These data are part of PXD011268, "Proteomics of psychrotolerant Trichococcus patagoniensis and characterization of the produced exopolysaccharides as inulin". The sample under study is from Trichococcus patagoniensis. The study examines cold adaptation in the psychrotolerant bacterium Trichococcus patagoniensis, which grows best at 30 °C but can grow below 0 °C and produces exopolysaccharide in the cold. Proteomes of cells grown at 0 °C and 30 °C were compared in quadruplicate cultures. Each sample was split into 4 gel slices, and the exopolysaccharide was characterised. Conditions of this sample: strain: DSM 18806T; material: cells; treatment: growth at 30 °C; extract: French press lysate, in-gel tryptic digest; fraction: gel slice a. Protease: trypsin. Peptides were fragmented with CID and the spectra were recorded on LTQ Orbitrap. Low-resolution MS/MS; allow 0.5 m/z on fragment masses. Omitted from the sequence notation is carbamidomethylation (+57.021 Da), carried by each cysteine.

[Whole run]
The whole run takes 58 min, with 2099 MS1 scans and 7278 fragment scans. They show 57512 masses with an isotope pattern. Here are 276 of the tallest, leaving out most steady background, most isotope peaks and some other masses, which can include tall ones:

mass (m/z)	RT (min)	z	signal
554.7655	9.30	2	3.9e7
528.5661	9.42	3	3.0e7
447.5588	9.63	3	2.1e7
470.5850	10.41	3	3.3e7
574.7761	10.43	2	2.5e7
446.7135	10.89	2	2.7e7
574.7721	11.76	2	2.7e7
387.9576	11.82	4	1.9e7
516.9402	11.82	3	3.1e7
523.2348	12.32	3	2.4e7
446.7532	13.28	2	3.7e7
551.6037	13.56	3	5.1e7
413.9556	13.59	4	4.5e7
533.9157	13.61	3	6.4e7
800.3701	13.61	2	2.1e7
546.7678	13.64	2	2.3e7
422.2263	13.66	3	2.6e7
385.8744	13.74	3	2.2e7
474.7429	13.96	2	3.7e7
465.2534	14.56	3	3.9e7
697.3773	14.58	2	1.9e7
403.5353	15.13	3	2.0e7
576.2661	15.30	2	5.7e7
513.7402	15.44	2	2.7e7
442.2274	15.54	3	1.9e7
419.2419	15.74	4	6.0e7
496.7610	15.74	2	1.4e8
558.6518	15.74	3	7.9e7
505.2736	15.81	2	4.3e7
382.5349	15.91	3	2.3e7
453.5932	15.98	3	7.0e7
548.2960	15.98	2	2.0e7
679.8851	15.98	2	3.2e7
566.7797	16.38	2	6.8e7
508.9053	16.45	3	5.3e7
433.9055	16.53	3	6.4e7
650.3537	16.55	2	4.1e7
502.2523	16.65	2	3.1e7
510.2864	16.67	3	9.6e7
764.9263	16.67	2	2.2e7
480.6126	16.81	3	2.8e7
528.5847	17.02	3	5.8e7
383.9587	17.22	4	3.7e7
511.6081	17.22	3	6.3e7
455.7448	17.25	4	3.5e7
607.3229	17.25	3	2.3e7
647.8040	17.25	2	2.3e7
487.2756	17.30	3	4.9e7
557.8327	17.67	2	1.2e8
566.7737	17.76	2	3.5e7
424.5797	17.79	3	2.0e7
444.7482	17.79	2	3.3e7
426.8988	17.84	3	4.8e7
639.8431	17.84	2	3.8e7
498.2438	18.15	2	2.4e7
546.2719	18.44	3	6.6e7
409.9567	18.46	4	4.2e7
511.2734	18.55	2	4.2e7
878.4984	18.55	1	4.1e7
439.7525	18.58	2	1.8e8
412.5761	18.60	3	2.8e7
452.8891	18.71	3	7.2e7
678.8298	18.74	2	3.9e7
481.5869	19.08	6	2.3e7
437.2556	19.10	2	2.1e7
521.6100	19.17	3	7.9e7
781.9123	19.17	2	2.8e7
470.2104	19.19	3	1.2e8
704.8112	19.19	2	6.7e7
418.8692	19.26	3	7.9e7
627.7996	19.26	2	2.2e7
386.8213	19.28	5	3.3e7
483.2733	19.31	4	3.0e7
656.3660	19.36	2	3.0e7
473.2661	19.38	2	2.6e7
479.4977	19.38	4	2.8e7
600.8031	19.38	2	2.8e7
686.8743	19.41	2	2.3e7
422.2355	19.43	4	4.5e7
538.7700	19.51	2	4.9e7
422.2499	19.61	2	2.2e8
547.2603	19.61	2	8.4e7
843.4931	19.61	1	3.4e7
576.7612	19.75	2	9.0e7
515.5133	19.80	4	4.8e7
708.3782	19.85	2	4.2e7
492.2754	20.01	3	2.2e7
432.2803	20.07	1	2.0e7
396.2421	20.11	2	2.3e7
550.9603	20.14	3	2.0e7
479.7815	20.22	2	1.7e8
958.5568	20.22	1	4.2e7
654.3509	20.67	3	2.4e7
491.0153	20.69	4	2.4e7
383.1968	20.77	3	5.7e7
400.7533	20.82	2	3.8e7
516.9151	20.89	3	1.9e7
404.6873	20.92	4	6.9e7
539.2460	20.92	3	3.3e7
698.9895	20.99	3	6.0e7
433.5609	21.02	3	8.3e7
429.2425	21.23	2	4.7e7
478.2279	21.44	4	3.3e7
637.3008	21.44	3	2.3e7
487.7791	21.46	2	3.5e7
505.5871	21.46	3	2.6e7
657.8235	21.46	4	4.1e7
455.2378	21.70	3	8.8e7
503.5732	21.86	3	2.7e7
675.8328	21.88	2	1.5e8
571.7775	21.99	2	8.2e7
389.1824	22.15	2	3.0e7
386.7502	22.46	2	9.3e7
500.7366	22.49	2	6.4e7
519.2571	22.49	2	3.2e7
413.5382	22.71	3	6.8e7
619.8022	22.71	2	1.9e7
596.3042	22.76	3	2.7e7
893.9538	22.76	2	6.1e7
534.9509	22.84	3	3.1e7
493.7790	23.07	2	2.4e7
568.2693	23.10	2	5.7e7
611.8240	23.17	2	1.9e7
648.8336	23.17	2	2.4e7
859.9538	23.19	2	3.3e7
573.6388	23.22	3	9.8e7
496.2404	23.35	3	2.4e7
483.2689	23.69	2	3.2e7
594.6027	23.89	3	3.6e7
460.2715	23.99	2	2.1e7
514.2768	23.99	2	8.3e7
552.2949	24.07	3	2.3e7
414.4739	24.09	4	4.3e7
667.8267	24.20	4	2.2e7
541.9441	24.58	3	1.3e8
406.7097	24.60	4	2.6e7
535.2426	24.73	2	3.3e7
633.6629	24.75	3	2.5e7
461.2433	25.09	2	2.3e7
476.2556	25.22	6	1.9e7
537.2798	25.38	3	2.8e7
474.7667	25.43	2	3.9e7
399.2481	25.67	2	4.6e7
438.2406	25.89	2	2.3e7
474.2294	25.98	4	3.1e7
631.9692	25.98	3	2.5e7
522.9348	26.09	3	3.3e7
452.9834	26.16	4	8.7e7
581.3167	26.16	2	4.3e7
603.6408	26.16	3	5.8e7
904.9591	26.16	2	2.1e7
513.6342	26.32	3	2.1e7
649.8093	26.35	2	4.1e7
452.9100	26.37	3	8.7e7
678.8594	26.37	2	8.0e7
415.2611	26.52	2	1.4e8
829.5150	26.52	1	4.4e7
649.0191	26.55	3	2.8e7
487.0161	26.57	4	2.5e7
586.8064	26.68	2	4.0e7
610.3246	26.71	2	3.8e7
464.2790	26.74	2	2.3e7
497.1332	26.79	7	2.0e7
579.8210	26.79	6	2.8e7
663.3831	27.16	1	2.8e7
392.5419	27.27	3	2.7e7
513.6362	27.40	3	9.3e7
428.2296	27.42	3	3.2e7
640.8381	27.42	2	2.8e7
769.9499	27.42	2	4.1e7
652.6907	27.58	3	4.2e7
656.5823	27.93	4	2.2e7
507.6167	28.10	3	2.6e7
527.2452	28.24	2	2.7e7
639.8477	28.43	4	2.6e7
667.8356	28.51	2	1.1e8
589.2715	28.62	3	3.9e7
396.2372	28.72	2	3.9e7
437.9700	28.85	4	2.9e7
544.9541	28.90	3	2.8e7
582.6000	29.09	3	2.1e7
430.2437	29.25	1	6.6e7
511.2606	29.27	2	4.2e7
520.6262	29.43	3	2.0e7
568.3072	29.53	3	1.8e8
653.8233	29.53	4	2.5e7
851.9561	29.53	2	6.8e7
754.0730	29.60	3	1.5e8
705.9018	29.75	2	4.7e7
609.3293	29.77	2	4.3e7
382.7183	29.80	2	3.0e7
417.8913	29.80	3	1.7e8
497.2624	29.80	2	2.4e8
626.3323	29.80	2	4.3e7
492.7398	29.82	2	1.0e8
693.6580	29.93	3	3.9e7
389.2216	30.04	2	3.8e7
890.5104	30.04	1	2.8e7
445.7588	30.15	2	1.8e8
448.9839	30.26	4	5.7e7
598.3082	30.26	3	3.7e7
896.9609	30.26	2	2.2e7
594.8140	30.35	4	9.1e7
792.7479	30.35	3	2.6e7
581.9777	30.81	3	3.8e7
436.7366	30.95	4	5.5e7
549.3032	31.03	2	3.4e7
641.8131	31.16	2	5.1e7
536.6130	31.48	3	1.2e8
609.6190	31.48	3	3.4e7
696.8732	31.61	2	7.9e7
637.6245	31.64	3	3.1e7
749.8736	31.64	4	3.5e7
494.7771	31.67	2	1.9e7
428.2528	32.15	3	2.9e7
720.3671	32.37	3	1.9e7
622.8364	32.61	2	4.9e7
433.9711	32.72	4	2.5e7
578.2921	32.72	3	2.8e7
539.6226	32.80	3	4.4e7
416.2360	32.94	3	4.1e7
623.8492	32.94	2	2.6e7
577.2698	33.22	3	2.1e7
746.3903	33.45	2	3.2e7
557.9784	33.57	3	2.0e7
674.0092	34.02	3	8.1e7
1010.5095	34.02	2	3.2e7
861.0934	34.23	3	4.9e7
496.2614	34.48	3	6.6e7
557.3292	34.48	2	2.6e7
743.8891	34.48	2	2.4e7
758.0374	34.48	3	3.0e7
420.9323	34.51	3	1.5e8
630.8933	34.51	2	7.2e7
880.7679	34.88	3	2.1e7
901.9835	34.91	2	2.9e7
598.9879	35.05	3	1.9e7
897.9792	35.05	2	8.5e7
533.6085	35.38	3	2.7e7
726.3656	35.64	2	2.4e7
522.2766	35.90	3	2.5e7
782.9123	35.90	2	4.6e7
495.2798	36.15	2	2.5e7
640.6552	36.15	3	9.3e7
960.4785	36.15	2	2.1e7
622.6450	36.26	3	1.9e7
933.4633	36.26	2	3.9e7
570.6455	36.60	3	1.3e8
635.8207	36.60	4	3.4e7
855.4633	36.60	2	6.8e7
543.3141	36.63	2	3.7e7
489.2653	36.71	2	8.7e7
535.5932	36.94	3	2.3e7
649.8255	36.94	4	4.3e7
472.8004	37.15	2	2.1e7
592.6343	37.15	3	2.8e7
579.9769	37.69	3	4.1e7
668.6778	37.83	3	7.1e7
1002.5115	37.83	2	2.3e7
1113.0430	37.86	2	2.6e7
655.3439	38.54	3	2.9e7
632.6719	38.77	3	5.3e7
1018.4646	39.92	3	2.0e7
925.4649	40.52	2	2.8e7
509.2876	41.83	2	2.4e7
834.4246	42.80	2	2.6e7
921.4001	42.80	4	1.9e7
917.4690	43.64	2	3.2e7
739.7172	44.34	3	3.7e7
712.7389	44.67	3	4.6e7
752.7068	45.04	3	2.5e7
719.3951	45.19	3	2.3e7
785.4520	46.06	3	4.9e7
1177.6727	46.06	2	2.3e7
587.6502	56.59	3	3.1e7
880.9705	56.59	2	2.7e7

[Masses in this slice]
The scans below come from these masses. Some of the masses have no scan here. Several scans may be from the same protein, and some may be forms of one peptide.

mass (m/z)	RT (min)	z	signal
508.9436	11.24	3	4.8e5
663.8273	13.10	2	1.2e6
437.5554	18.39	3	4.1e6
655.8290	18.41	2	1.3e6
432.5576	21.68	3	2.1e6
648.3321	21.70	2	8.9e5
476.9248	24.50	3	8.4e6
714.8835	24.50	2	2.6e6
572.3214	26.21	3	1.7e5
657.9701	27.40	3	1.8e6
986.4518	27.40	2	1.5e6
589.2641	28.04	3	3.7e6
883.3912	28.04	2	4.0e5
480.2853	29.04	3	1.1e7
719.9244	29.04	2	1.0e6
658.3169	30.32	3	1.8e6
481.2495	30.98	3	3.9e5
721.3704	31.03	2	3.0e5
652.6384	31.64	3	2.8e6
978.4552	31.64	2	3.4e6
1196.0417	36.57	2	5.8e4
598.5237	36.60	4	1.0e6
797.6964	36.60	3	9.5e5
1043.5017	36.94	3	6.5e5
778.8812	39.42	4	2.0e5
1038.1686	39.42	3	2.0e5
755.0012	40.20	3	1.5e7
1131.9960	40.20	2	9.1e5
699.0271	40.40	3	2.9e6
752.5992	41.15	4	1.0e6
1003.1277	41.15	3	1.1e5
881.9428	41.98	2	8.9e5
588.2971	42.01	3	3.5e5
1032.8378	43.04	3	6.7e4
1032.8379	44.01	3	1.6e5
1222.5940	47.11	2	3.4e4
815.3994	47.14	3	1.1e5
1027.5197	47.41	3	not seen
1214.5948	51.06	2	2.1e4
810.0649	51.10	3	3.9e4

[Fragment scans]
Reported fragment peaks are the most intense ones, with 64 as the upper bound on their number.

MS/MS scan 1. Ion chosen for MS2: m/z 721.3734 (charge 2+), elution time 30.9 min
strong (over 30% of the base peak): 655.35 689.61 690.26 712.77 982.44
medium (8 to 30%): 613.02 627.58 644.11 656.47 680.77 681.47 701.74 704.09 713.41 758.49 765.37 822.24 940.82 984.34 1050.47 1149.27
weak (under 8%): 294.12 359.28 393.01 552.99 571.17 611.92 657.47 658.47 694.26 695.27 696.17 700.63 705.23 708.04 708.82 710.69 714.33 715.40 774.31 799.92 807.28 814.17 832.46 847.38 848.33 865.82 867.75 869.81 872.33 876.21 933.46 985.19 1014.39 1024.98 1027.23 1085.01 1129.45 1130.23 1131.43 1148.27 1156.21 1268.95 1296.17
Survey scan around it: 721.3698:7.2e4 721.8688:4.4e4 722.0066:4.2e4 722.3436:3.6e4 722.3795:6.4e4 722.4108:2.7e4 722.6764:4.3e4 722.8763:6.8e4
Peptide matches: {"EAQELIDHLVM[+15.9949]K": "probable, 95%"}
Source protein: Formate acetyltransferase (C8U37_10680, A0A2T5IM95)
Annotation:
| m/z | ion |
|---|---|
| 294.12 | y2 |
| 571.17 | b5 |
| 712.77 | prec-H2O++ |
| 758.49 | y6 |
| 984.34 | y8 |
| 985.19 | y8 isotope |

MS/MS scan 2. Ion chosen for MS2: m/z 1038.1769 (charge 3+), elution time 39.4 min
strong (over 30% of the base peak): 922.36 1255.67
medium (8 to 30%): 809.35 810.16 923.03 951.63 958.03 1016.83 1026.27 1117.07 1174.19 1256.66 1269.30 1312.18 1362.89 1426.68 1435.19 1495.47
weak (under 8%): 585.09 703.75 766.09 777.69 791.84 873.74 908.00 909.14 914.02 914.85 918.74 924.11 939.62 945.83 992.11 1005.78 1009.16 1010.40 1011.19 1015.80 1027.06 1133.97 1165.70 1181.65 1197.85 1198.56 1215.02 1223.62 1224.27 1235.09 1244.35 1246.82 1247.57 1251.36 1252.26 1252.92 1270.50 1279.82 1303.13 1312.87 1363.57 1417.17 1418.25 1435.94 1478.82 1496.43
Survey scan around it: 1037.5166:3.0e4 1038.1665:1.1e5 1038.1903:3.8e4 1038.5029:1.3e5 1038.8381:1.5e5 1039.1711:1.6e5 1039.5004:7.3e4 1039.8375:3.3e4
Peptide matches: {"FLQTLYNM[+15.9949]GNAPEPNM[+15.9949]TLMWNEKLPK": "probable, 85%", "FLQTLYNM[+15.9949]GNAPEPNMTLM[+15.9949]WNEKLPK": "outside chance, 15%"}
Source protein: Formate acetyltransferase (C8U37_10680, A0A2T5IM95)
Annotation, taking the likeliest candidate:
| m/z | ion |
|---|---|
| 585.09 | b5-H2O |
| 766.09 | b6 |
| 809.35 | y13++ |
| 873.74 | y14++ |
| 922.36 | y15++ |
| 951.63 | y24+++ |
| 958.03 | y16++ |
| 1117.07 | y19++ |
| 1174.19 | y20++ |
| 1251.36 | b11-H2O |
| 1255.67 | y21++ |
| 1269.30 | b11 |
| 1270.50 | b11 isotope |
| 1312.18 | y22++ |
| 1362.89 | y23++ |
| 1426.68 | y24++ |
| 1435.19 | b24++ |
| 1495.47 | b13 |
| 1496.43 | b13 isotope |

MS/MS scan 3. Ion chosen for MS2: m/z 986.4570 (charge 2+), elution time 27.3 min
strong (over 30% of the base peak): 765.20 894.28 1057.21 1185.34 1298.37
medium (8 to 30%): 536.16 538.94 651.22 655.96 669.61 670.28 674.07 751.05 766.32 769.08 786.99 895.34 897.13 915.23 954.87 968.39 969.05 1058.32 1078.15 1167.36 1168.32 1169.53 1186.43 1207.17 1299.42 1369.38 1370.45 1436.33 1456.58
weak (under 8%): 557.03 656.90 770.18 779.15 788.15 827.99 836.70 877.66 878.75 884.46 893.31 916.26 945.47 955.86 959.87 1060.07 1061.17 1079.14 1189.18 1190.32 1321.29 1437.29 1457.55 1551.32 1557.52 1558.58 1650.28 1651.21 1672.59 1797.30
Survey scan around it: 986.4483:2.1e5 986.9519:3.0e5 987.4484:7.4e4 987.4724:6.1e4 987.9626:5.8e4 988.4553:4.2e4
Peptide matches: {"VSIDTSAIQYENDDVM[+15.9949]R": "secure, 99%"}
Source protein: Formate acetyltransferase (C8U37_10680, A0A2T5IM95)
Annotation:
| m/z | ion |
|---|---|
| 536.16 | y4 |
| 651.22 | y5 |
| 655.96 | b7-H2O |
| 656.90 | b7-H2O isotope |
| 674.07 | b7 |
| 765.20 | y6 |
| 766.32 | y6 isotope |
| 769.08 | b8-H2O |
| 770.18 | b8-H2O isotope |
| 779.15 | y13++ |
| 786.99 | b8 |
| 788.15 | b8 isotope |
| 836.70 | y14++ |
| 893.31 | y15++ |
| 894.28 | y7 |
| 895.34 | y7 isotope |
| 897.13 | b9-H2O |
| 915.23 | b9 |
| 916.26 | b9 isotope |
| 1057.21 | y8 |
| 1058.32 | y8 isotope |
| 1078.15 | b10 |
| 1079.14 | b10 isotope |
| 1167.36 | y9-H2O |
| 1168.32 | y9-NH3 |
| 1185.34 | y9 |
| 1186.43 | y9 isotope |
| 1207.17 | b11 |
| 1298.37 | y10 |
| 1299.42 | y10 isotope |
| 1321.29 | b12 |
| 1369.38 | y11 |
| 1370.45 | y11 isotope |
| 1436.33 | b13 |
| 1437.29 | b13 isotope |
| 1456.58 | y12 |
| 1457.55 | y12 isotope |
| 1551.32 | b14 |
| 1557.52 | y13 |
| 1558.58 | y13 isotope |
| 1672.59 | y14 |

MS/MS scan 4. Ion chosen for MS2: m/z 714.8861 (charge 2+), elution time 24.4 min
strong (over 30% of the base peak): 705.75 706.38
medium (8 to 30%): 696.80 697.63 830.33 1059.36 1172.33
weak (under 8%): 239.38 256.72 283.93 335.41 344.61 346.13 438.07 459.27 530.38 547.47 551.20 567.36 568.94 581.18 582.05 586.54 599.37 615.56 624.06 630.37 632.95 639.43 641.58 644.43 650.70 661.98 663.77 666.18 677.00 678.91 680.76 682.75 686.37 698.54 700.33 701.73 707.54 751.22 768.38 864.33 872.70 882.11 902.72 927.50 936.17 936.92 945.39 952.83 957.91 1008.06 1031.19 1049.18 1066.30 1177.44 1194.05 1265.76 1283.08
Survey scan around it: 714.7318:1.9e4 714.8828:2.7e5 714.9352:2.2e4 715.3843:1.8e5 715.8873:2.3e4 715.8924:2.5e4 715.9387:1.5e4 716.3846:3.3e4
Peptide matches: {"QKLNDWNALQAK": "secure, 99%"}
Source protein: Formate acetyltransferase (C8U37_10680, A0A2T5IM95)
Annotation:
| m/z | ion |
|---|---|
| 346.13 | y3 |
| 581.18 | b5-H2O |
| 599.37 | b5 |
| 644.43 | y6 |
| 650.70 | y11++ |
| 705.75 | prec-H2O++ |
| 830.33 | y7 |
| 945.39 | y8 |
| 1059.36 | y9 |
| 1172.33 | y10 |

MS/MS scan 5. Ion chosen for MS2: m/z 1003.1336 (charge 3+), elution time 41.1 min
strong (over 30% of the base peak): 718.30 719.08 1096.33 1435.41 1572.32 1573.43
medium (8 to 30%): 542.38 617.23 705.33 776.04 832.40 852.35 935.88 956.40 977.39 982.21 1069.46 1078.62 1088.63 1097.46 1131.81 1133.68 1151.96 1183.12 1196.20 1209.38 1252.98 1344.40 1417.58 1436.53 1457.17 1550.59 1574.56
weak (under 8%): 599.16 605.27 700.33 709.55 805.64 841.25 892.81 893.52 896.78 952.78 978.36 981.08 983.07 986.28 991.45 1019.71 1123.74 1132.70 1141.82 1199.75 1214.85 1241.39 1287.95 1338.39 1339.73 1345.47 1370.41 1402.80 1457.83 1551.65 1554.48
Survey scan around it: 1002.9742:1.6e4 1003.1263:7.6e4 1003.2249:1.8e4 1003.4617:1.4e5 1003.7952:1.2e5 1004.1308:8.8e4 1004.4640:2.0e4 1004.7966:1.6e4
Peptide matches: {"MAETALKSYGYELDPELDEFYTEHR": "secure, 99%"}
Source protein: Formate acetyltransferase (C8U37_10680, A0A2T5IM95)
Annotation:
| m/z | ion |
|---|---|
| 542.38 | y4 |
| 599.16 | b6-H2O |
| 605.27 | y9++ |
| 617.23 | b6 |
| 705.33 | y5 |
| 718.30 | y11++ |
| 776.04 | y12++ |
| 832.40 | b8 or y13++ |
| 852.35 | y6 |
| 892.81 | y22+++ |
| 896.78 | y14++ |
| 935.88 | y23+++ |
| 956.40 | b17++ |
| 977.39 | b9-H2O |
| 1069.46 | b19-H2O++ |
| 1078.62 | b19++ |
| 1088.63 | y17++ |
| 1096.33 | y8 |
| 1097.46 | y8 isotope |
| 1131.81 | y18++ |
| 1151.96 | b20++ |
| 1196.20 | y19++ |
| 1209.38 | y9 |
| 1252.98 | y20++ |
| 1287.95 | y21++ |
| 1344.40 | b12 |
| 1345.47 | b12 isotope |
| 1417.58 | y11-H2O or b24++ |
| 1435.41 | y11 |
| 1436.53 | y11 isotope |
| 1550.59 | y12 |
| 1551.65 | y12 isotope |

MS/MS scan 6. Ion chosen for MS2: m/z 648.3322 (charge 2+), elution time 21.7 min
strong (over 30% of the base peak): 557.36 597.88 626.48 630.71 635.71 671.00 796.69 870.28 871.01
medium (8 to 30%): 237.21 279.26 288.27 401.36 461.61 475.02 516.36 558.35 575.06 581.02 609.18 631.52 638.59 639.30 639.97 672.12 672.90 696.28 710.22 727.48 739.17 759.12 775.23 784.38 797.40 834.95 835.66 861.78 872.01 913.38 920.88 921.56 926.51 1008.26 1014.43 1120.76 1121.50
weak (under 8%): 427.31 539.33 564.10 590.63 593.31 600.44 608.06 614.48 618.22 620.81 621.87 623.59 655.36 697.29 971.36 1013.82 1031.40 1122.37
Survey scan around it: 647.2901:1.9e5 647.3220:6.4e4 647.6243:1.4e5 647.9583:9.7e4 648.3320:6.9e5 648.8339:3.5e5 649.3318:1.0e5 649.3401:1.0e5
Peptide matches: {"TYTEEDIRLR": "secure, 99%"}
Source protein: Formate acetyltransferase (C8U37_10680, A0A2T5IM95)
Annotation:
| m/z | ion |
|---|---|
| 237.21 | a2 |
| 288.27 | y2 |
| 401.36 | y6++ |
| 427.31 | y3-NH3 |
| 516.36 | y8++ |
| 539.33 | y4-H2O |
| 557.36 | y4 |
| 558.35 | y4 isotope |
| 597.88 | y9++ |
| 639.30 | prec-H2O++ |
| 655.36 | y5-NH3 |
| 739.17 | b6 |
| 784.38 | y6-NH3 |
| 913.38 | y7-NH3 |
| 1008.26 | b8 |
| 1014.43 | y8-NH3 |
| 1031.40 | y8 |
| 1121.50 | b9 |
| 1122.37 | b9 isotope |

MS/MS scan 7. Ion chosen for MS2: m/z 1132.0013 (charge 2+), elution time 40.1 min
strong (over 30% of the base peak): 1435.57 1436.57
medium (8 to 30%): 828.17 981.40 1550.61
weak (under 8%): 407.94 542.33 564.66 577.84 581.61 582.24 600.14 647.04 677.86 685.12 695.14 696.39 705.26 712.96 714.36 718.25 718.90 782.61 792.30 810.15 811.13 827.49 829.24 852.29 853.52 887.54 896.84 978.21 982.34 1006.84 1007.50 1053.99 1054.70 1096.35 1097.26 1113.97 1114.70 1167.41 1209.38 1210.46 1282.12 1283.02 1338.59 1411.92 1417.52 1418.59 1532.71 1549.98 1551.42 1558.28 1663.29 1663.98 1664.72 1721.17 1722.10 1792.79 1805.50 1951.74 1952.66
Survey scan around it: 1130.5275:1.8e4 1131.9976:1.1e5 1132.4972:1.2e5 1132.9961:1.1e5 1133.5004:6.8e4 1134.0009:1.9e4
Against scan 5, this peptide measures about 744.39 Da lighter. Shared peaks include scan 5's y5, y6, y8, y9, y11, y11++, y12 and y14++. Shifted by that mass: that scan's b12 to 600.14 (b5 here).
Peptide matches: {"SYGYELDPELDEFYTEHR": "secure, 99%"}
Source protein: Formate acetyltransferase (C8U37_10680, A0A2T5IM95)
Annotation:
| m/z | ion |
|---|---|
| 542.33 | y4 |
| 600.14 | b5 |
| 695.14 | b6-H2O |
| 705.26 | y5 |
| 718.25 | y11++ |
| 810.15 | b7-H2O |
| 811.13 | b7-H2O isotope |
| 828.17 | b7 |
| 829.24 | b7 isotope |
| 852.29 | y6 |
| 896.84 | y14++ |
| 981.40 | y7 |
| 982.34 | y7 isotope |
| 1006.84 | y16++ |
| 1096.35 | y8 |
| 1097.26 | y8 isotope |
| 1167.41 | b10 |
| 1209.38 | y9 |
| 1210.46 | y9 isotope |
| 1417.52 | y11-H2O |
| 1435.57 | y11 |
| 1436.57 | y11 isotope |
| 1550.61 | y12 |
| 1551.42 | y12 isotope |
| 1951.74 | b16 |
| 1952.66 | b16 isotope |

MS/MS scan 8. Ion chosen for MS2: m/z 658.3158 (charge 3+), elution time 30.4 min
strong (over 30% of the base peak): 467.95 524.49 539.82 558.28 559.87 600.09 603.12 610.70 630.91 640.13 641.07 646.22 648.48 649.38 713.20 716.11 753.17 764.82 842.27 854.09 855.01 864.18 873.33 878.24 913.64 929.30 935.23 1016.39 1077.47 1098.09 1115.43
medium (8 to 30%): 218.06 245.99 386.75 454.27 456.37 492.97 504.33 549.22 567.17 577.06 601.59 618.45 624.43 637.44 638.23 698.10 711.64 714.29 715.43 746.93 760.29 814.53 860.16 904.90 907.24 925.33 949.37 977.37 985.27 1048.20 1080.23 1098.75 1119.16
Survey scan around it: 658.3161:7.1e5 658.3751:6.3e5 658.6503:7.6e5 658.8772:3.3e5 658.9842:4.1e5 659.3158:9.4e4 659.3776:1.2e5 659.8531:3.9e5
Peptide matches: {"M[+31.9898]MATGIAGIGLATDSM[+15.9949]SAVK": "outside chance, 15%", "MM[+31.9898]ATGIAGIGLATDSM[+15.9949]SAVK": "outside chance, 15%"}
Source protein: Formate acetyltransferase (C8U37_10680, A0A2T5IM95), if the peptide is right
Annotation, taking the likeliest candidate:
| m/z | ion |
|---|---|
| 245.99 | y2 |
| 467.95 | b10++ |
| 524.49 | b11++ |
| 610.70 | b13++ |
| 711.64 | b15++ |
| 753.17 | y7 |
| 854.09 | y8 |
| 860.16 | b9-H2O |
| 864.18 | b18++ |
| 878.24 | b9 |
| 913.64 | b19++ |
| 925.33 | y9 |
| 935.23 | b10 |
| 1048.20 | b11 |

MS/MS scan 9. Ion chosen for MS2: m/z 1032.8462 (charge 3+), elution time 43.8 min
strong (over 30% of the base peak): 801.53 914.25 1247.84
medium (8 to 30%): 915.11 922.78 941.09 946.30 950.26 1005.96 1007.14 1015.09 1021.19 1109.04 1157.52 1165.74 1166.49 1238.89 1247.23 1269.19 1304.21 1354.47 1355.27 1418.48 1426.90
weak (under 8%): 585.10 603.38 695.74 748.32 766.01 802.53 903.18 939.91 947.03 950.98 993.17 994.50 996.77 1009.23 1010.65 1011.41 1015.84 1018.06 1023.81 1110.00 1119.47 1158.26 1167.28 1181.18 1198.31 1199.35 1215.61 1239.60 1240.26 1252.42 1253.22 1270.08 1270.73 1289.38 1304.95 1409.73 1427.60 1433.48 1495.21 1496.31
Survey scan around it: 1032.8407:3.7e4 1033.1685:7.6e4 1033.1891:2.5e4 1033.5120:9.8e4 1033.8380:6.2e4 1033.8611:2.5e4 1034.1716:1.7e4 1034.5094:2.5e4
Compared with scan 2, this peptide measures about 15.99 Da lighter. Shared peaks include scan 2's b6 and b11. Shifted by that mass, divided by the ion's charge: scan 2's b24++ to 1426.90, y13++ to 801.53, y16++ to 950.26, y19++ to 1109.04, y20++ to 1165.74.
Peptide matches: {"FLQTLYNM[+15.9949]GNAPEPNMTLMWNEKLPK": "favoured, 75%", "FLQTLYNMGNAPEPNM[+15.9949]TLMWNEKLPK": "outside chance, 15%", "FLQTLYNMGNAPEPNMTLM[+15.9949]WNEKLPK": "outside chance, 5%"}
Source protein: Formate acetyltransferase (C8U37_10680, A0A2T5IM95)
Annotation, taking the likeliest candidate:
| m/z | ion |
|---|---|
| 585.10 | b5-H2O |
| 766.01 | b6 |
| 801.53 | y13++ |
| 914.25 | y7 |
| 915.11 | y7 isotope |
| 950.26 | y16++ |
| 1009.23 | b8-H2O |
| 1109.04 | y19++ |
| 1158.26 | y9 |
| 1165.74 | y20++ |
| 1198.31 | b10 |
| 1199.35 | b10 isotope |
| 1238.89 | y21-NH3++ or y21-H2O++ |
| 1247.84 | y21++ |
| 1269.19 | b11 |
| 1270.08 | b11 isotope |
| 1304.21 | y22++ |
| 1354.47 | y23++ |
| 1426.90 | b24++ |

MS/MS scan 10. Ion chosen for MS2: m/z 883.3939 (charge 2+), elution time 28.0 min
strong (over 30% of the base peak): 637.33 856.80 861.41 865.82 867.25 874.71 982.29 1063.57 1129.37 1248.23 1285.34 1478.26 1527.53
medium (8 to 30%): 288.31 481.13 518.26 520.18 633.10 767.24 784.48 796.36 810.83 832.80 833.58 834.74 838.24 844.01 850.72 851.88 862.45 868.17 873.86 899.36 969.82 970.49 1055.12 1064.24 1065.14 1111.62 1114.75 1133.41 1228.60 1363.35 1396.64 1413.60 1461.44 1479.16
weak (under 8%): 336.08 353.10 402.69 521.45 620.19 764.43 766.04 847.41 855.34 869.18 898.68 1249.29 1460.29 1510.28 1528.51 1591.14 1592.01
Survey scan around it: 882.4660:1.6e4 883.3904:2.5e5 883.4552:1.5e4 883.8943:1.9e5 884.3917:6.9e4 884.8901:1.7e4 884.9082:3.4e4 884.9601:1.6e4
Peptide matches: {"THNQGVFDAYDDDIR": "secure, 99%"}
Source protein: Formate acetyltransferase (C8U37_10680, A0A2T5IM95)
Annotation:
| m/z | ion |
|---|---|
| 288.31 | y2 |
| 336.08 | b3-NH3 |
| 353.10 | b3 |
| 481.13 | b4 |
| 518.26 | y4 |
| 520.18 | b5-H2O |
| 620.19 | b6-NH3 |
| 633.10 | y5 |
| 637.33 | b6 |
| 764.43 | y13++ |
| 767.24 | b7-NH3 |
| 784.48 | b7 |
| 796.36 | y6 |
| 832.80 | y14++ |
| 867.25 | y7 |
| 868.17 | y7 isotope |
| 874.71 | prec-H2O++ |
| 899.36 | b8 |
| 970.49 | b9 |
| 982.29 | y8 |
| 1129.37 | y9 |
| 1133.41 | b10 |
| 1228.60 | y10 |
| 1248.23 | b11 |
| 1249.29 | b11 isotope |
| 1285.34 | y11 |
| 1363.35 | b12 |
| 1413.60 | y12 |
| 1461.44 | b13-NH3 |
| 1478.26 | b13 |
| 1479.16 | b13 isotope |
| 1527.53 | y13 |
| 1528.51 | y13 isotope |

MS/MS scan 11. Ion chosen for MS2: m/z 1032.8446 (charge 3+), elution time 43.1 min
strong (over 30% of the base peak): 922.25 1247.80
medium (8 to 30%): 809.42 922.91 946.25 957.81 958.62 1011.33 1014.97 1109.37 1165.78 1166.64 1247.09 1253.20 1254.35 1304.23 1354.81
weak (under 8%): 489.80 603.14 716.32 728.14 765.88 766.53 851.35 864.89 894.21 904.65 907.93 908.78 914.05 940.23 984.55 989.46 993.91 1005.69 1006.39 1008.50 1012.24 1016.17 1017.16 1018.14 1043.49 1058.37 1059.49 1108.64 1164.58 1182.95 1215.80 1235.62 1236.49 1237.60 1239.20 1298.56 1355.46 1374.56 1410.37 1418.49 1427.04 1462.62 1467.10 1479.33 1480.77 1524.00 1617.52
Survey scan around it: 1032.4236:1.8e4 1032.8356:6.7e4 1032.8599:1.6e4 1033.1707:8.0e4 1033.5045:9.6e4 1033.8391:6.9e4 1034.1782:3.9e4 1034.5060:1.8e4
Compared with scan 2, the neutral mass is about 16.00 Da lighter. Recurring here: that scan's y13++, y15++ and y16++. Shifted by that mass, divided by the ion's charge: that scan's b11 to 1253.20, b13 to 1479.33, b24++ to 1427.04, y19++ to 1109.37, y20++ to 1165.78.
Peptide matches: {"FLQTLYNMGNAPEPNM[+15.9949]TLMWNEKLPK": "uncertain, 55%", "FLQTLYNMGNAPEPNMTLM[+15.9949]WNEKLPK": "uncertain, 45%"}
Source protein: Formate acetyltransferase (C8U37_10680, A0A2T5IM95)
Annotation, taking the likeliest candidate:
| m/z | ion |
|---|---|
| 603.14 | b5 |
| 728.14 | y6 |
| 809.42 | y13++ |
| 922.25 | y15++ |
| 946.25 | y24+++ |
| 957.81 | y16++ |
| 1011.33 | b8 |
| 1012.24 | b8 isotope |
| 1014.97 | y17++ |
| 1043.49 | y18++ |
| 1109.37 | y19++ |
| 1165.78 | y20++ |
| 1247.80 | y21++ |
| 1253.20 | b11 |
| 1254.35 | b11 isotope |
| 1304.23 | y22++ |
| 1354.81 | y23++ |
| 1427.04 | b24++ |
| 1479.33 | b13 |
| 1617.52 | y13 |

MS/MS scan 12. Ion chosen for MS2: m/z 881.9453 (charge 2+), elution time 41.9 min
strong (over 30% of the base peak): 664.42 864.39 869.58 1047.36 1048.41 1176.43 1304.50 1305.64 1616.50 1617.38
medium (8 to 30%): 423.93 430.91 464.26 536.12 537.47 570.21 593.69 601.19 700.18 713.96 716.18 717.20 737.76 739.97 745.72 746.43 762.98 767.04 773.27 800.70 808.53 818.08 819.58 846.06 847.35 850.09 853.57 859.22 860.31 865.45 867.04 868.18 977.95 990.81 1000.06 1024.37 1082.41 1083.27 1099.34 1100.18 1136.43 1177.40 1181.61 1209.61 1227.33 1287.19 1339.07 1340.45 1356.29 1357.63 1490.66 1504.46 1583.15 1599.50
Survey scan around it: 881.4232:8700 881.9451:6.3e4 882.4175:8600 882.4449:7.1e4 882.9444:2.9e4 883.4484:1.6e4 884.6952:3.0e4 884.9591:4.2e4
Peptide matches: {"GSQWQEGINVQEFIK": "secure, 99%"}
Source protein: Formate acetyltransferase (C8U37_10680, A0A2T5IM95)
Annotation:
| m/z | ion |
|---|---|
| 536.12 | y4 |
| 570.21 | b5-NH3 |
| 664.42 | y5 |
| 716.18 | b6 |
| 745.72 | y12++ |
| 773.27 | b7 |
| 853.57 | y14++ |
| 859.22 | y7-H2O |
| 860.31 | y7-NH3 |
| 868.18 | b8-H2O |
| 1047.36 | y9 |
| 1048.41 | y9 isotope |
| 1082.41 | b10-NH3 |
| 1083.27 | b10-NH3 isotope |
| 1099.34 | b10 |
| 1176.43 | y10 |
| 1177.40 | y10 isotope |
| 1227.33 | b11 |
| 1304.50 | y11 |
| 1305.64 | y11 isotope |
| 1356.29 | b12 |
| 1490.66 | y12 |
| 1599.50 | b14-NH3 |
| 1616.50 | b14 |
| 1617.38 | b14 isotope |

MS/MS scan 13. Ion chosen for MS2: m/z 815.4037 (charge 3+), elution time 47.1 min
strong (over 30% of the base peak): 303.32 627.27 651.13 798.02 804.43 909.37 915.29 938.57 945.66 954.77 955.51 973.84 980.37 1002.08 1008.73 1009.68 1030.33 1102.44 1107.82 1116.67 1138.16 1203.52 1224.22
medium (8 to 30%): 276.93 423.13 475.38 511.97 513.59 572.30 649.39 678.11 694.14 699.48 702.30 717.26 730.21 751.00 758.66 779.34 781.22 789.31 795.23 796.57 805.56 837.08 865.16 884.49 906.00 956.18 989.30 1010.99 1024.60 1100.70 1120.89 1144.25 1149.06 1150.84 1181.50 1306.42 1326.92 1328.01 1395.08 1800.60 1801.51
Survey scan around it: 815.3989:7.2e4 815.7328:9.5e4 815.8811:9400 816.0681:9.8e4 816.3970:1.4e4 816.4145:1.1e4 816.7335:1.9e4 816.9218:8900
Peptide matches: {"VIDGLEPITAEYLDYDTLM[+15.9949]EK": "secure, 99%"}
Source protein: Formate acetyltransferase (C8U37_10680, A0A2T5IM95)
Annotation:
| m/z | ion |
|---|---|
| 423.13 | y3 |
| 572.30 | y9++ |
| 627.27 | b6 |
| 651.13 | b12++ |
| 804.43 | y13++ |
| 909.37 | y15++ |
| 915.29 | y7 |
| 938.57 | b9 |
| 954.77 | b17++ |
| 973.84 | y16++ |
| 1009.68 | b10 |
| 1030.33 | y8 |
| 1116.67 | y19++ |
| 1306.42 | y10 |

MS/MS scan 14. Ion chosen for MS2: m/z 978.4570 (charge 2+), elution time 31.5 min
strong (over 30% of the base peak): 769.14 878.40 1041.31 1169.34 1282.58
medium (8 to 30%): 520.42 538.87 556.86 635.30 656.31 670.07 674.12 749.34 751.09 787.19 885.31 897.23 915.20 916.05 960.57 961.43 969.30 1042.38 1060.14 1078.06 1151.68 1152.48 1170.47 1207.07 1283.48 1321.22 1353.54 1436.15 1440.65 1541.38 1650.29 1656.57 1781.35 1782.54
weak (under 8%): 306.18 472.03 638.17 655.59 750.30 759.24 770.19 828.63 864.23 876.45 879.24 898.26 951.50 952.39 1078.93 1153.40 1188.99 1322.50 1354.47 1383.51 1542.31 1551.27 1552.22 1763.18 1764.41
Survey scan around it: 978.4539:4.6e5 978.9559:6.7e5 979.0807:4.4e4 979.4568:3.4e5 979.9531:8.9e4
Against scan 3, the neutral mass is about 16.00 Da lighter. The peaks in common include scan 3's b7, b8 and b9. Moved by the same mass: that scan's y5 to 635.30, y6 to 749.34, y7 to 878.40, y8 to 1041.31, y9 to 1169.34.
Peptide matches: {"VSIDTSAIQYENDDVMR": "secure, 99%"}
Source protein: Formate acetyltransferase (C8U37_10680, A0A2T5IM95)
Annotation:
| m/z | ion |
|---|---|
| 306.18 | y2 |
| 635.30 | y5 |
| 656.31 | b7-H2O |
| 674.12 | b7 |
| 749.34 | y6 |
| 750.30 | y6 isotope |
| 759.24 | a8 |
| 769.14 | b8-H2O |
| 770.19 | b8-H2O isotope |
| 787.19 | b8 |
| 828.63 | y14++ |
| 876.45 | y15-H2O++ |
| 878.40 | y7 |
| 879.24 | y7 isotope |
| 885.31 | y15++ |
| 897.23 | b9-H2O |
| 915.20 | b9 |
| 916.05 | b9 isotope |
| 969.30 | prec-H2O++ |
| 1041.31 | y8 |
| 1042.38 | y8 isotope |
| 1152.48 | y9-NH3 |
| 1153.40 | y9-NH3 isotope |
| 1169.34 | y9 |
| 1170.47 | y9 isotope |
| 1282.58 | y10 |
| 1283.48 | y10 isotope |
| 1353.54 | y11 |
| 1354.47 | y11 isotope |
| 1440.65 | y12 |
| 1541.38 | y13 |
| 1542.31 | y13 isotope |
| 1656.57 | y14 |

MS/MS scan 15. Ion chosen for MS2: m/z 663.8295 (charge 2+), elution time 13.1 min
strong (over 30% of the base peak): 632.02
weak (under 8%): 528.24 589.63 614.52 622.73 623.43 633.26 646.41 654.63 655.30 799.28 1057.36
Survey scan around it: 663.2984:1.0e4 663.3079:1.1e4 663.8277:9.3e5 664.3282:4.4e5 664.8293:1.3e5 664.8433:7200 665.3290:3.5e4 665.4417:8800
Peptide matches: {"LREEVSM[+15.9949]QYR": "uncertain, 60%"}
Source protein: Formate acetyltransferase (C8U37_10680, A0A2T5IM95), if the peptide is right
Annotation:
| m/z | ion |
|---|---|
| 654.63 | prec-H2O++ |

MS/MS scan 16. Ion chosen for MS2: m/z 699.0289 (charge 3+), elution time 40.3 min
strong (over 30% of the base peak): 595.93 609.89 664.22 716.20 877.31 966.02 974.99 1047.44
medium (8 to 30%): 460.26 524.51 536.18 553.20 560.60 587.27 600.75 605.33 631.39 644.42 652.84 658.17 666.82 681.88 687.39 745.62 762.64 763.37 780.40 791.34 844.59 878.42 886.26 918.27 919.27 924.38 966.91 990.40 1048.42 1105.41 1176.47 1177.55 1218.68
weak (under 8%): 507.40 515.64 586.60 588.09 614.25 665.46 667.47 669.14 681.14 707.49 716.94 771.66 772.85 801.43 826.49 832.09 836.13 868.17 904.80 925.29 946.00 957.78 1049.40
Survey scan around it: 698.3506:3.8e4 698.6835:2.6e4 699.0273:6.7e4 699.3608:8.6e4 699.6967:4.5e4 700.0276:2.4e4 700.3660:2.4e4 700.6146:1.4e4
Compared with scan 12, the neutral mass is about 332.19 Da heavier. Shared peaks include that scan's y4, y5, y9, y10 and y12++. Moved by the same mass: scan 12's b7 to 1105.41 (b10 here).
Peptide matches: {"GFKGSQWQEGINVQEFIK": "secure, 99%"}
Source protein: Formate acetyltransferase (C8U37_10680, A0A2T5IM95)
Annotation:
| m/z | ion |
|---|---|
| 460.26 | b8++ |
| 524.51 | y9++ or b9++ |
| 536.18 | y4 |
| 553.20 | b10++ |
| 600.75 | b11-H2O++ |
| 605.33 | b6 |
| 609.89 | b11++ |
| 652.84 | y11++ |
| 664.22 | y5 |
| 666.82 | b12++ |
| 716.20 | b13++ |
| 745.62 | y12++ |
| 763.37 | y6 |
| 780.40 | b14++ |
| 791.34 | b7 |
| 877.31 | y7 |
| 878.42 | y7 isotope |
| 918.27 | b16++ |
| 919.27 | b8 |
| 946.00 | y16++ |
| 966.02 | b17-H2O++ |
| 974.99 | b17++ |
| 990.40 | y8 |
| 1047.44 | y9 |
| 1105.41 | b10 |
| 1176.47 | y10 |
| 1177.55 | y10 isotope |

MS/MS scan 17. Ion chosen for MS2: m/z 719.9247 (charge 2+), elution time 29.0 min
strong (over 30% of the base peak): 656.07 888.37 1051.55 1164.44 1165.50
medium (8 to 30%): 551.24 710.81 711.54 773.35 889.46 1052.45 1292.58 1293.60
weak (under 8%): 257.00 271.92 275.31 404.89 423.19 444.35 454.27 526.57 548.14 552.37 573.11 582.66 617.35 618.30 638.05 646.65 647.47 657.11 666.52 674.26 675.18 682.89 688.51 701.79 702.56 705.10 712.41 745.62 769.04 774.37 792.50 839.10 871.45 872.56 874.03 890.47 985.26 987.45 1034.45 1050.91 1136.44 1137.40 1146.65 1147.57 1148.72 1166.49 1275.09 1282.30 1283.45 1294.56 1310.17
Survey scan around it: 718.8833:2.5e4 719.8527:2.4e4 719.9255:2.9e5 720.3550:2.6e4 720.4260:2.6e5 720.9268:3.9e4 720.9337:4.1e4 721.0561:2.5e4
Peptide matches: {"RIALYGVDYLKK": "secure, 99%"}
Source protein: Formate acetyltransferase (C8U37_10680, A0A2T5IM95)
Annotation:
| m/z | ion |
|---|---|
| 275.31 | y2 |
| 454.27 | b4 |
| 551.24 | y4 |
| 552.37 | y4 isotope |
| 617.35 | b5 |
| 618.30 | b5 isotope |
| 666.52 | y5 |
| 674.26 | b6 |
| 675.18 | b6 isotope |
| 710.81 | prec-H2O++ |
| 773.35 | b7 |
| 774.37 | b7 isotope |
| 871.45 | b8-NH3 |
| 872.56 | b8-NH3 isotope |
| 888.37 | b8 |
| 889.46 | b8 isotope |
| 985.26 | y8 |
| 1051.55 | b9 |
| 1052.45 | b9 isotope |
| 1147.57 | b10-NH3 |
| 1148.72 | b10-NH3 isotope |
| 1164.44 | b10 |
| 1165.50 | b10 isotope |
| 1292.58 | b11 |
| 1293.60 | b11 isotope |

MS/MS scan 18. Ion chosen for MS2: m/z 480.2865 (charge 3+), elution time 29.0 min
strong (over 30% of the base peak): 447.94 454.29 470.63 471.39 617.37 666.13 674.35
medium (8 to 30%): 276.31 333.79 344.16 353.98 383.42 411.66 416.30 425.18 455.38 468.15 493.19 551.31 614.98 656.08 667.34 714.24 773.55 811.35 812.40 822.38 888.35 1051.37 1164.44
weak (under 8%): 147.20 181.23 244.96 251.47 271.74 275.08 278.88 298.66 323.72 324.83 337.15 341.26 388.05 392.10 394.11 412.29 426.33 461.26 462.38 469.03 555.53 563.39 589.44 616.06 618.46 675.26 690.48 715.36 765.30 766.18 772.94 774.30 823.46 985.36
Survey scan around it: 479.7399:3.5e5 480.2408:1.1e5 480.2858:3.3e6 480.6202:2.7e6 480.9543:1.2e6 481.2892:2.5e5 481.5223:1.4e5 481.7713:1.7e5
The same neutral mass as scan 17, at another charge and at about the same time. Recurring here: scan 17's b7, b8, b9, b10, y2, y4, y5 and y8.
Peptide matches: {"RIALYGVDYLKK": "secure, 99%"}
Source protein: Formate acetyltransferase (C8U37_10680, A0A2T5IM95)
Annotation:
| m/z | ion |
|---|---|
| 147.20 | y1 |
| 275.08 | y2 |
| 276.31 | y4++ |
| 333.79 | y5++ |
| 341.26 | b3 |
| 383.42 | y6++ |
| 388.05 | y3 |
| 411.66 | y7++ |
| 454.29 | b4 |
| 455.38 | b4 isotope |
| 493.19 | y8++ |
| 551.31 | y4 |
| 617.37 | b5 |
| 618.46 | b5 isotope |
| 666.13 | y5 |
| 674.35 | b6 |
| 675.26 | b6 isotope |
| 765.30 | y6 |
| 766.18 | y6 isotope |
| 773.55 | b7 |
| 822.38 | y7 |
| 823.46 | y7 isotope |
| 888.35 | b8 |
| 985.36 | y8 |
| 1051.37 | b9 |
| 1164.44 | b10 |

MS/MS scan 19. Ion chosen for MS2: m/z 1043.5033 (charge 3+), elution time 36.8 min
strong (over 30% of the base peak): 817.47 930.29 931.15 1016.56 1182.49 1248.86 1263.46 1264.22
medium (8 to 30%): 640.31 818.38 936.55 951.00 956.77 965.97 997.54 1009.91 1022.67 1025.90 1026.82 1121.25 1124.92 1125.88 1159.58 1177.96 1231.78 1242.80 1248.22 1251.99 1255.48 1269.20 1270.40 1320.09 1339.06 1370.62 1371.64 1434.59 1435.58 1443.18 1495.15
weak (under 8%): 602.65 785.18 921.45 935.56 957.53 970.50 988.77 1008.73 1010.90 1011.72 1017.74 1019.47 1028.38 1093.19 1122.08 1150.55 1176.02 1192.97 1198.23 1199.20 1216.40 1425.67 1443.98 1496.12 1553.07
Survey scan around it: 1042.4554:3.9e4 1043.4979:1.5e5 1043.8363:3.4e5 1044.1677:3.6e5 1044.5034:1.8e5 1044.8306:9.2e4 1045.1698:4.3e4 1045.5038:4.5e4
Peptide matches: {"FLQTLYNM[+15.9949]GNAPEPNM[+31.9898]TLMWNEKLPK": "outside chance, 20%", "FLQTLYNM[+15.9949]GNAPEPNMTLM[+31.9898]WNEKLPK": "outside chance, 10%", "FLQTLYNM[+15.9949]GNAPEPNMTLMW[+31.9898]NEKLPK": "outside chance, 5%"}
Source protein: Formate acetyltransferase (C8U37_10680, A0A2T5IM95), if the peptide is right
Annotation, taking the likeliest candidate:
| m/z | ion |
|---|---|
| 817.47 | y13++ |
| 921.45 | y15-H2O++ |
| 930.29 | y15++ |
| 935.56 | b16++ |
| 965.97 | y16++ |
| 1124.92 | y19++ |
| 1182.49 | y20++ |
| 1248.86 | b21-H2O++ |
| 1263.46 | y21++ |
| 1320.09 | y22++ |
| 1370.62 | y23++ |
| 1425.67 | y24-H2O++ |
| 1443.18 | b24++ |

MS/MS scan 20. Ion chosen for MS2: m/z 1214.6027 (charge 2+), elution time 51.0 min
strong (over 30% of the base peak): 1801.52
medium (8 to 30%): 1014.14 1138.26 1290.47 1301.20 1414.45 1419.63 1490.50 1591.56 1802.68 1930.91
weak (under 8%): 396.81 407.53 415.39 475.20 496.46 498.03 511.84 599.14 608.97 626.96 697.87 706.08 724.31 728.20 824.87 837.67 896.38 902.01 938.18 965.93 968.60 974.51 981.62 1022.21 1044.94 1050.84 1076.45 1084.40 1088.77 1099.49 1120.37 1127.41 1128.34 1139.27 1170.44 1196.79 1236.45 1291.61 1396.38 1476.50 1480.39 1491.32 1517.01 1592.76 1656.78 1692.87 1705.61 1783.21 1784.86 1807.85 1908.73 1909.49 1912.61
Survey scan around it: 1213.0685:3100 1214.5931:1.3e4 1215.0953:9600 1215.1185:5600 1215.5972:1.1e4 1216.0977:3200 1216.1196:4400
Peptide matches: {"VIDGLEPITAEYLDYDTLMEK": "secure, 99%"}
Source protein: Formate acetyltransferase (C8U37_10680, A0A2T5IM95)
Annotation:
| m/z | ion |
|---|---|
| 498.03 | b5 |
| 599.14 | a6 |
| 706.08 | b7-H2O |
| 724.31 | b7 |
| 1014.14 | y8 |
| 1050.84 | y18++ |
| 1099.49 | y19-H2O++ |
| 1127.41 | y9 |
| 1128.34 | y9 isotope |
| 1138.26 | b11 |
| 1139.27 | b11 isotope |
| 1290.47 | y10 |
| 1291.61 | y10 isotope |
| 1301.20 | b12 |
| 1396.38 | b13-H2O |
| 1414.45 | b13 |
| 1419.63 | y11 |
| 1490.50 | y12 |
| 1491.32 | y12 isotope |
| 1591.56 | y13 |
| 1592.76 | y13 isotope |
| 1784.86 | y15-NH3 |
| 1801.52 | y15 |
| 1802.68 | y15 isotope |
| 1807.85 | b16 |
| 1908.73 | b17 |
| 1912.61 | y16-H2O |
| 1930.91 | y16 |

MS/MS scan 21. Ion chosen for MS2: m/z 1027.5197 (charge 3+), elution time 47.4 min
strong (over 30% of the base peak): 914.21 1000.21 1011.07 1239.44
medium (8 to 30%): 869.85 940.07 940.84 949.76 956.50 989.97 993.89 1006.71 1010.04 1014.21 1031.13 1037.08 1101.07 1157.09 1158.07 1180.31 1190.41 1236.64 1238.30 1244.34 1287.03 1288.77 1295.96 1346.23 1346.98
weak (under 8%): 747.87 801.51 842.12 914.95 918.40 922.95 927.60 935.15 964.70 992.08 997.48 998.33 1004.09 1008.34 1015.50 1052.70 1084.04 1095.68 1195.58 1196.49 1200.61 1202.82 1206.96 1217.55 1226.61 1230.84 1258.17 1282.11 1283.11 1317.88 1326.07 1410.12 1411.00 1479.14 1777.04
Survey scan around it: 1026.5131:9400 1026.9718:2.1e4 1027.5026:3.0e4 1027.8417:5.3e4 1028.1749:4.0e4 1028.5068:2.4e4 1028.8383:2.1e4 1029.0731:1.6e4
Against scan 2, the neutral mass is about 31.97 Da lighter. Shifted by that mass, divided by the ion's charge: that scan's y19++ to 1101.07, y20++ to 1158.07, y21++ to 1239.44, y22++ to 1295.96, y23++ to 1346.98.
Peptide matches: {"FLQTLYNMGNAPEPNMTLMWNEKLPK": "probable, 90%"}
Source protein: Formate acetyltransferase (C8U37_10680, A0A2T5IM95)
Annotation:
| m/z | ion |
|---|---|
| 801.51 | y13++ |
| 914.21 | y15++ or y7 |
| 940.84 | y24+++ or y16-H2O++ |
| 949.76 | y16++ |
| 1084.04 | b19++ |
| 1101.07 | y19++ |
| 1158.07 | y20++ |
| 1236.64 | b11-NH3 |
| 1239.44 | y21++ |
| 1295.96 | y22++ |
| 1346.98 | y23++ |

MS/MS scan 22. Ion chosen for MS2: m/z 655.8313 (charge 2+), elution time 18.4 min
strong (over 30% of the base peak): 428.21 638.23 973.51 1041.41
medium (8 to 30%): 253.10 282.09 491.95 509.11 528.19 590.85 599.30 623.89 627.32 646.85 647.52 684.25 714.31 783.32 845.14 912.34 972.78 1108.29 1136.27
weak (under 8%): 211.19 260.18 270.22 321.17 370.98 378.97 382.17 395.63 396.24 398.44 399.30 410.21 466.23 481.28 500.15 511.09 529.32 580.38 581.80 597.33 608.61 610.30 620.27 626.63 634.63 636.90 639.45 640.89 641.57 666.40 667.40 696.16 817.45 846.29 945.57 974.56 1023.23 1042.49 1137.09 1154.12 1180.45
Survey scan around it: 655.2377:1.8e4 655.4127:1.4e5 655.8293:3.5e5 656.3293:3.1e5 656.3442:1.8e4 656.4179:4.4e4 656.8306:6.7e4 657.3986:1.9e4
Peptide matches: {"LREEVSMQYR": "secure, 99%"}
Source protein: Formate acetyltransferase (C8U37_10680, A0A2T5IM95)
Annotation:
| m/z | ion |
|---|---|
| 253.10 | b2-NH3 |
| 270.22 | b2 |
| 321.17 | y2-NH3 |
| 382.17 | b3-NH3 |
| 466.23 | y3 |
| 500.15 | a4 |
| 528.19 | b4 |
| 529.32 | b4 isotope |
| 597.33 | y4 |
| 599.30 | y9++ or a5 |
| 610.30 | b5-NH3 |
| 627.32 | b5 |
| 646.85 | prec-H2O++ |
| 647.52 | prec-NH3++ |
| 684.25 | y5 |
| 714.31 | b6 |
| 783.32 | y6 |
| 912.34 | y7 |
| 973.51 | b8 |
| 974.56 | b8 isotope |
| 1041.41 | y8 |
| 1042.49 | y8 isotope |
| 1180.45 | y9-NH3 |

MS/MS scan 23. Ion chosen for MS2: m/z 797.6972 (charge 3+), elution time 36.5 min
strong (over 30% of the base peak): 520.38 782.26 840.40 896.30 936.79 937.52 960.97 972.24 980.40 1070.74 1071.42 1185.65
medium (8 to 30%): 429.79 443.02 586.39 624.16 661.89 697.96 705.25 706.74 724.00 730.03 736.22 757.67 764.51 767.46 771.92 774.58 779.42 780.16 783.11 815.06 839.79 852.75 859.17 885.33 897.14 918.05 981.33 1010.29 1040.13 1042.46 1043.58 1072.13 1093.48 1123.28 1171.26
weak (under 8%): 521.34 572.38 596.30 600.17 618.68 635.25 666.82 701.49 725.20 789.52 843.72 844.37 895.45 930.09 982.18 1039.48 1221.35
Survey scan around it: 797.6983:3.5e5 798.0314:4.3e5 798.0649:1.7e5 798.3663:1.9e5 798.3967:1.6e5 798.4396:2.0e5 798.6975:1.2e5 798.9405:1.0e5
Against scan 7, the neutral mass is about 128.08 Da heavier. The peaks in common include scan 7's b5. Moved by the same mass, divided by the ion's charge: that scan's y6 to 980.40 (y7 here), y11++ to 782.26 (y12++ here), y14++ to 960.97 (y15++ here).
Peptide matches: {"SYGYELDPELDEFYTEHRK": "probable, 90%"}
Source protein: Formate acetyltransferase (C8U37_10680, A0A2T5IM95)
Annotation:
| m/z | ion |
|---|---|
| 600.17 | b5 |
| 706.74 | b12++ |
| 780.16 | b13++ |
| 782.26 | y12++ |
| 839.79 | y13++ |
| 896.30 | y14++ |
| 960.97 | y15++ |
| 980.40 | y7 |
| 981.33 | y7 isotope |
| 1042.46 | y16++ |
| 1071.42 | y17++ |
| 1123.28 | b18++ |

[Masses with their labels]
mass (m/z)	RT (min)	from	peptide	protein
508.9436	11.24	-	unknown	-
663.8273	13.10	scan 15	LREEVSM[+15.9949]QYR (uncertain)	Formate acetyltransferase (A0A2T5IM95), if the peptide is right
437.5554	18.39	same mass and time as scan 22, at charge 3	LREEVSMQYR	Formate acetyltransferase (A0A2T5IM95)
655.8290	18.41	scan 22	LREEVSMQYR	Formate acetyltransferase (A0A2T5IM95)
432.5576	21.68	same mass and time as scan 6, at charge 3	TYTEEDIRLR	Formate acetyltransferase (A0A2T5IM95)
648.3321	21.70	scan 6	TYTEEDIRLR	Formate acetyltransferase (A0A2T5IM95)
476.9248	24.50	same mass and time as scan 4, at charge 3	QKLNDWNALQAK	Formate acetyltransferase (A0A2T5IM95)
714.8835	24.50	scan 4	QKLNDWNALQAK	Formate acetyltransferase (A0A2T5IM95)
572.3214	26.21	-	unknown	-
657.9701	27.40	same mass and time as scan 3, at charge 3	VSIDTSAIQYENDDVM[+15.9949]R	Formate acetyltransferase (A0A2T5IM95)
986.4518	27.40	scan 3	VSIDTSAIQYENDDVM[+15.9949]R	Formate acetyltransferase (A0A2T5IM95)
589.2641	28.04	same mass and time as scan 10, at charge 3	THNQGVFDAYDDDIR	Formate acetyltransferase (A0A2T5IM95)
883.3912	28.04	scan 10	THNQGVFDAYDDDIR	Formate acetyltransferase (A0A2T5IM95)
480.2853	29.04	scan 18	RIALYGVDYLKK	Formate acetyltransferase (A0A2T5IM95)
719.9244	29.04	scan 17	RIALYGVDYLKK	Formate acetyltransferase (A0A2T5IM95)
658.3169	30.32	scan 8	M[+31.9898]MATGIAGIGLATDSM[+15.9949]SAVK (only a guess)	Formate acetyltransferase (A0A2T5IM95), if the peptide is right
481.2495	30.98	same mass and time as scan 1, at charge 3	EAQELIDHLVM[+15.9949]K	Formate acetyltransferase (A0A2T5IM95)
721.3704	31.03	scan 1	EAQELIDHLVM[+15.9949]K	Formate acetyltransferase (A0A2T5IM95)
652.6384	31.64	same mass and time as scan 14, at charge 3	VSIDTSAIQYENDDVMR	Formate acetyltransferase (A0A2T5IM95)
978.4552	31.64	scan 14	VSIDTSAIQYENDDVMR	Formate acetyltransferase (A0A2T5IM95)
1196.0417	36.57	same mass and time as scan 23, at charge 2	SYGYELDPELDEFYTEHRK	Formate acetyltransferase (A0A2T5IM95)
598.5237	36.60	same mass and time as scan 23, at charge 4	SYGYELDPELDEFYTEHRK	Formate acetyltransferase (A0A2T5IM95)
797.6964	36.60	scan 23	SYGYELDPELDEFYTEHRK	Formate acetyltransferase (A0A2T5IM95)
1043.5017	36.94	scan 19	FLQTLYNM[+15.9949]GNAPEPNM[+31.9898]TLMWNEKLPK (only a guess)	Formate acetyltransferase (A0A2T5IM95), if the peptide is right
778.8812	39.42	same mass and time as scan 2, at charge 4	FLQTLYNM[+15.9949]GNAPEPNM[+15.9949]TLMWNEKLPK (site uncertain)	Formate acetyltransferase (A0A2T5IM95)
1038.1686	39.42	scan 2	FLQTLYNM[+15.9949]GNAPEPNM[+15.9949]TLMWNEKLPK (site uncertain)	Formate acetyltransferase (A0A2T5IM95)
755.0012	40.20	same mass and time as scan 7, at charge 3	SYGYELDPELDEFYTEHR	Formate acetyltransferase (A0A2T5IM95)
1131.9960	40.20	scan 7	SYGYELDPELDEFYTEHR	Formate acetyltransferase (A0A2T5IM95)
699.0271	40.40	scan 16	GFKGSQWQEGINVQEFIK	Formate acetyltransferase (A0A2T5IM95)
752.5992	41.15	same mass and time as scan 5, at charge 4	MAETALKSYGYELDPELDEFYTEHR	Formate acetyltransferase (A0A2T5IM95)
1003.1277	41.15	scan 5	MAETALKSYGYELDPELDEFYTEHR	Formate acetyltransferase (A0A2T5IM95)
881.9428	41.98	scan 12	GSQWQEGINVQEFIK	Formate acetyltransferase (A0A2T5IM95)
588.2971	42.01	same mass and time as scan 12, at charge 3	GSQWQEGINVQEFIK	Formate acetyltransferase (A0A2T5IM95)
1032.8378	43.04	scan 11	FLQTLYNMGNAPEPNM[+15.9949]TLMWNEKLPK (site uncertain)	Formate acetyltransferase (A0A2T5IM95)
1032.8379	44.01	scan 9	FLQTLYNM[+15.9949]GNAPEPNMTLMWNEKLPK (site uncertain)	Formate acetyltransferase (A0A2T5IM95)
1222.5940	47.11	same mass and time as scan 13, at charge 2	VIDGLEPITAEYLDYDTLM[+15.9949]EK	Formate acetyltransferase (A0A2T5IM95)
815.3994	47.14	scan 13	VIDGLEPITAEYLDYDTLM[+15.9949]EK	Formate acetyltransferase (A0A2T5IM95)
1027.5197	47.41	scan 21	FLQTLYNMGNAPEPNMTLMWNEKLPK	Formate acetyltransferase (A0A2T5IM95)
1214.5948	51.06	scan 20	VIDGLEPITAEYLDYDTLMEK	Formate acetyltransferase (A0A2T5IM95)
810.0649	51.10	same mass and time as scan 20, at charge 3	VIDGLEPITAEYLDYDTLMEK	Formate acetyltransferase (A0A2T5IM95)

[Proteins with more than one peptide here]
- Scans 1, 2, 3, 4, 5, 6, 7, 9, 10, 11, 12, 13, 14, 16, 17, 18, 20, 21, 22 and 23: 14 peptides of Formate acetyltransferase (C8U37_10680, A0A2T5IM95). These scans cover residues 7-24, 111-151, 177-218, 290-301, 346-371, 380-396 and 450-470 of its 756 residues. Scans 8, 15 and 19 may belong here too.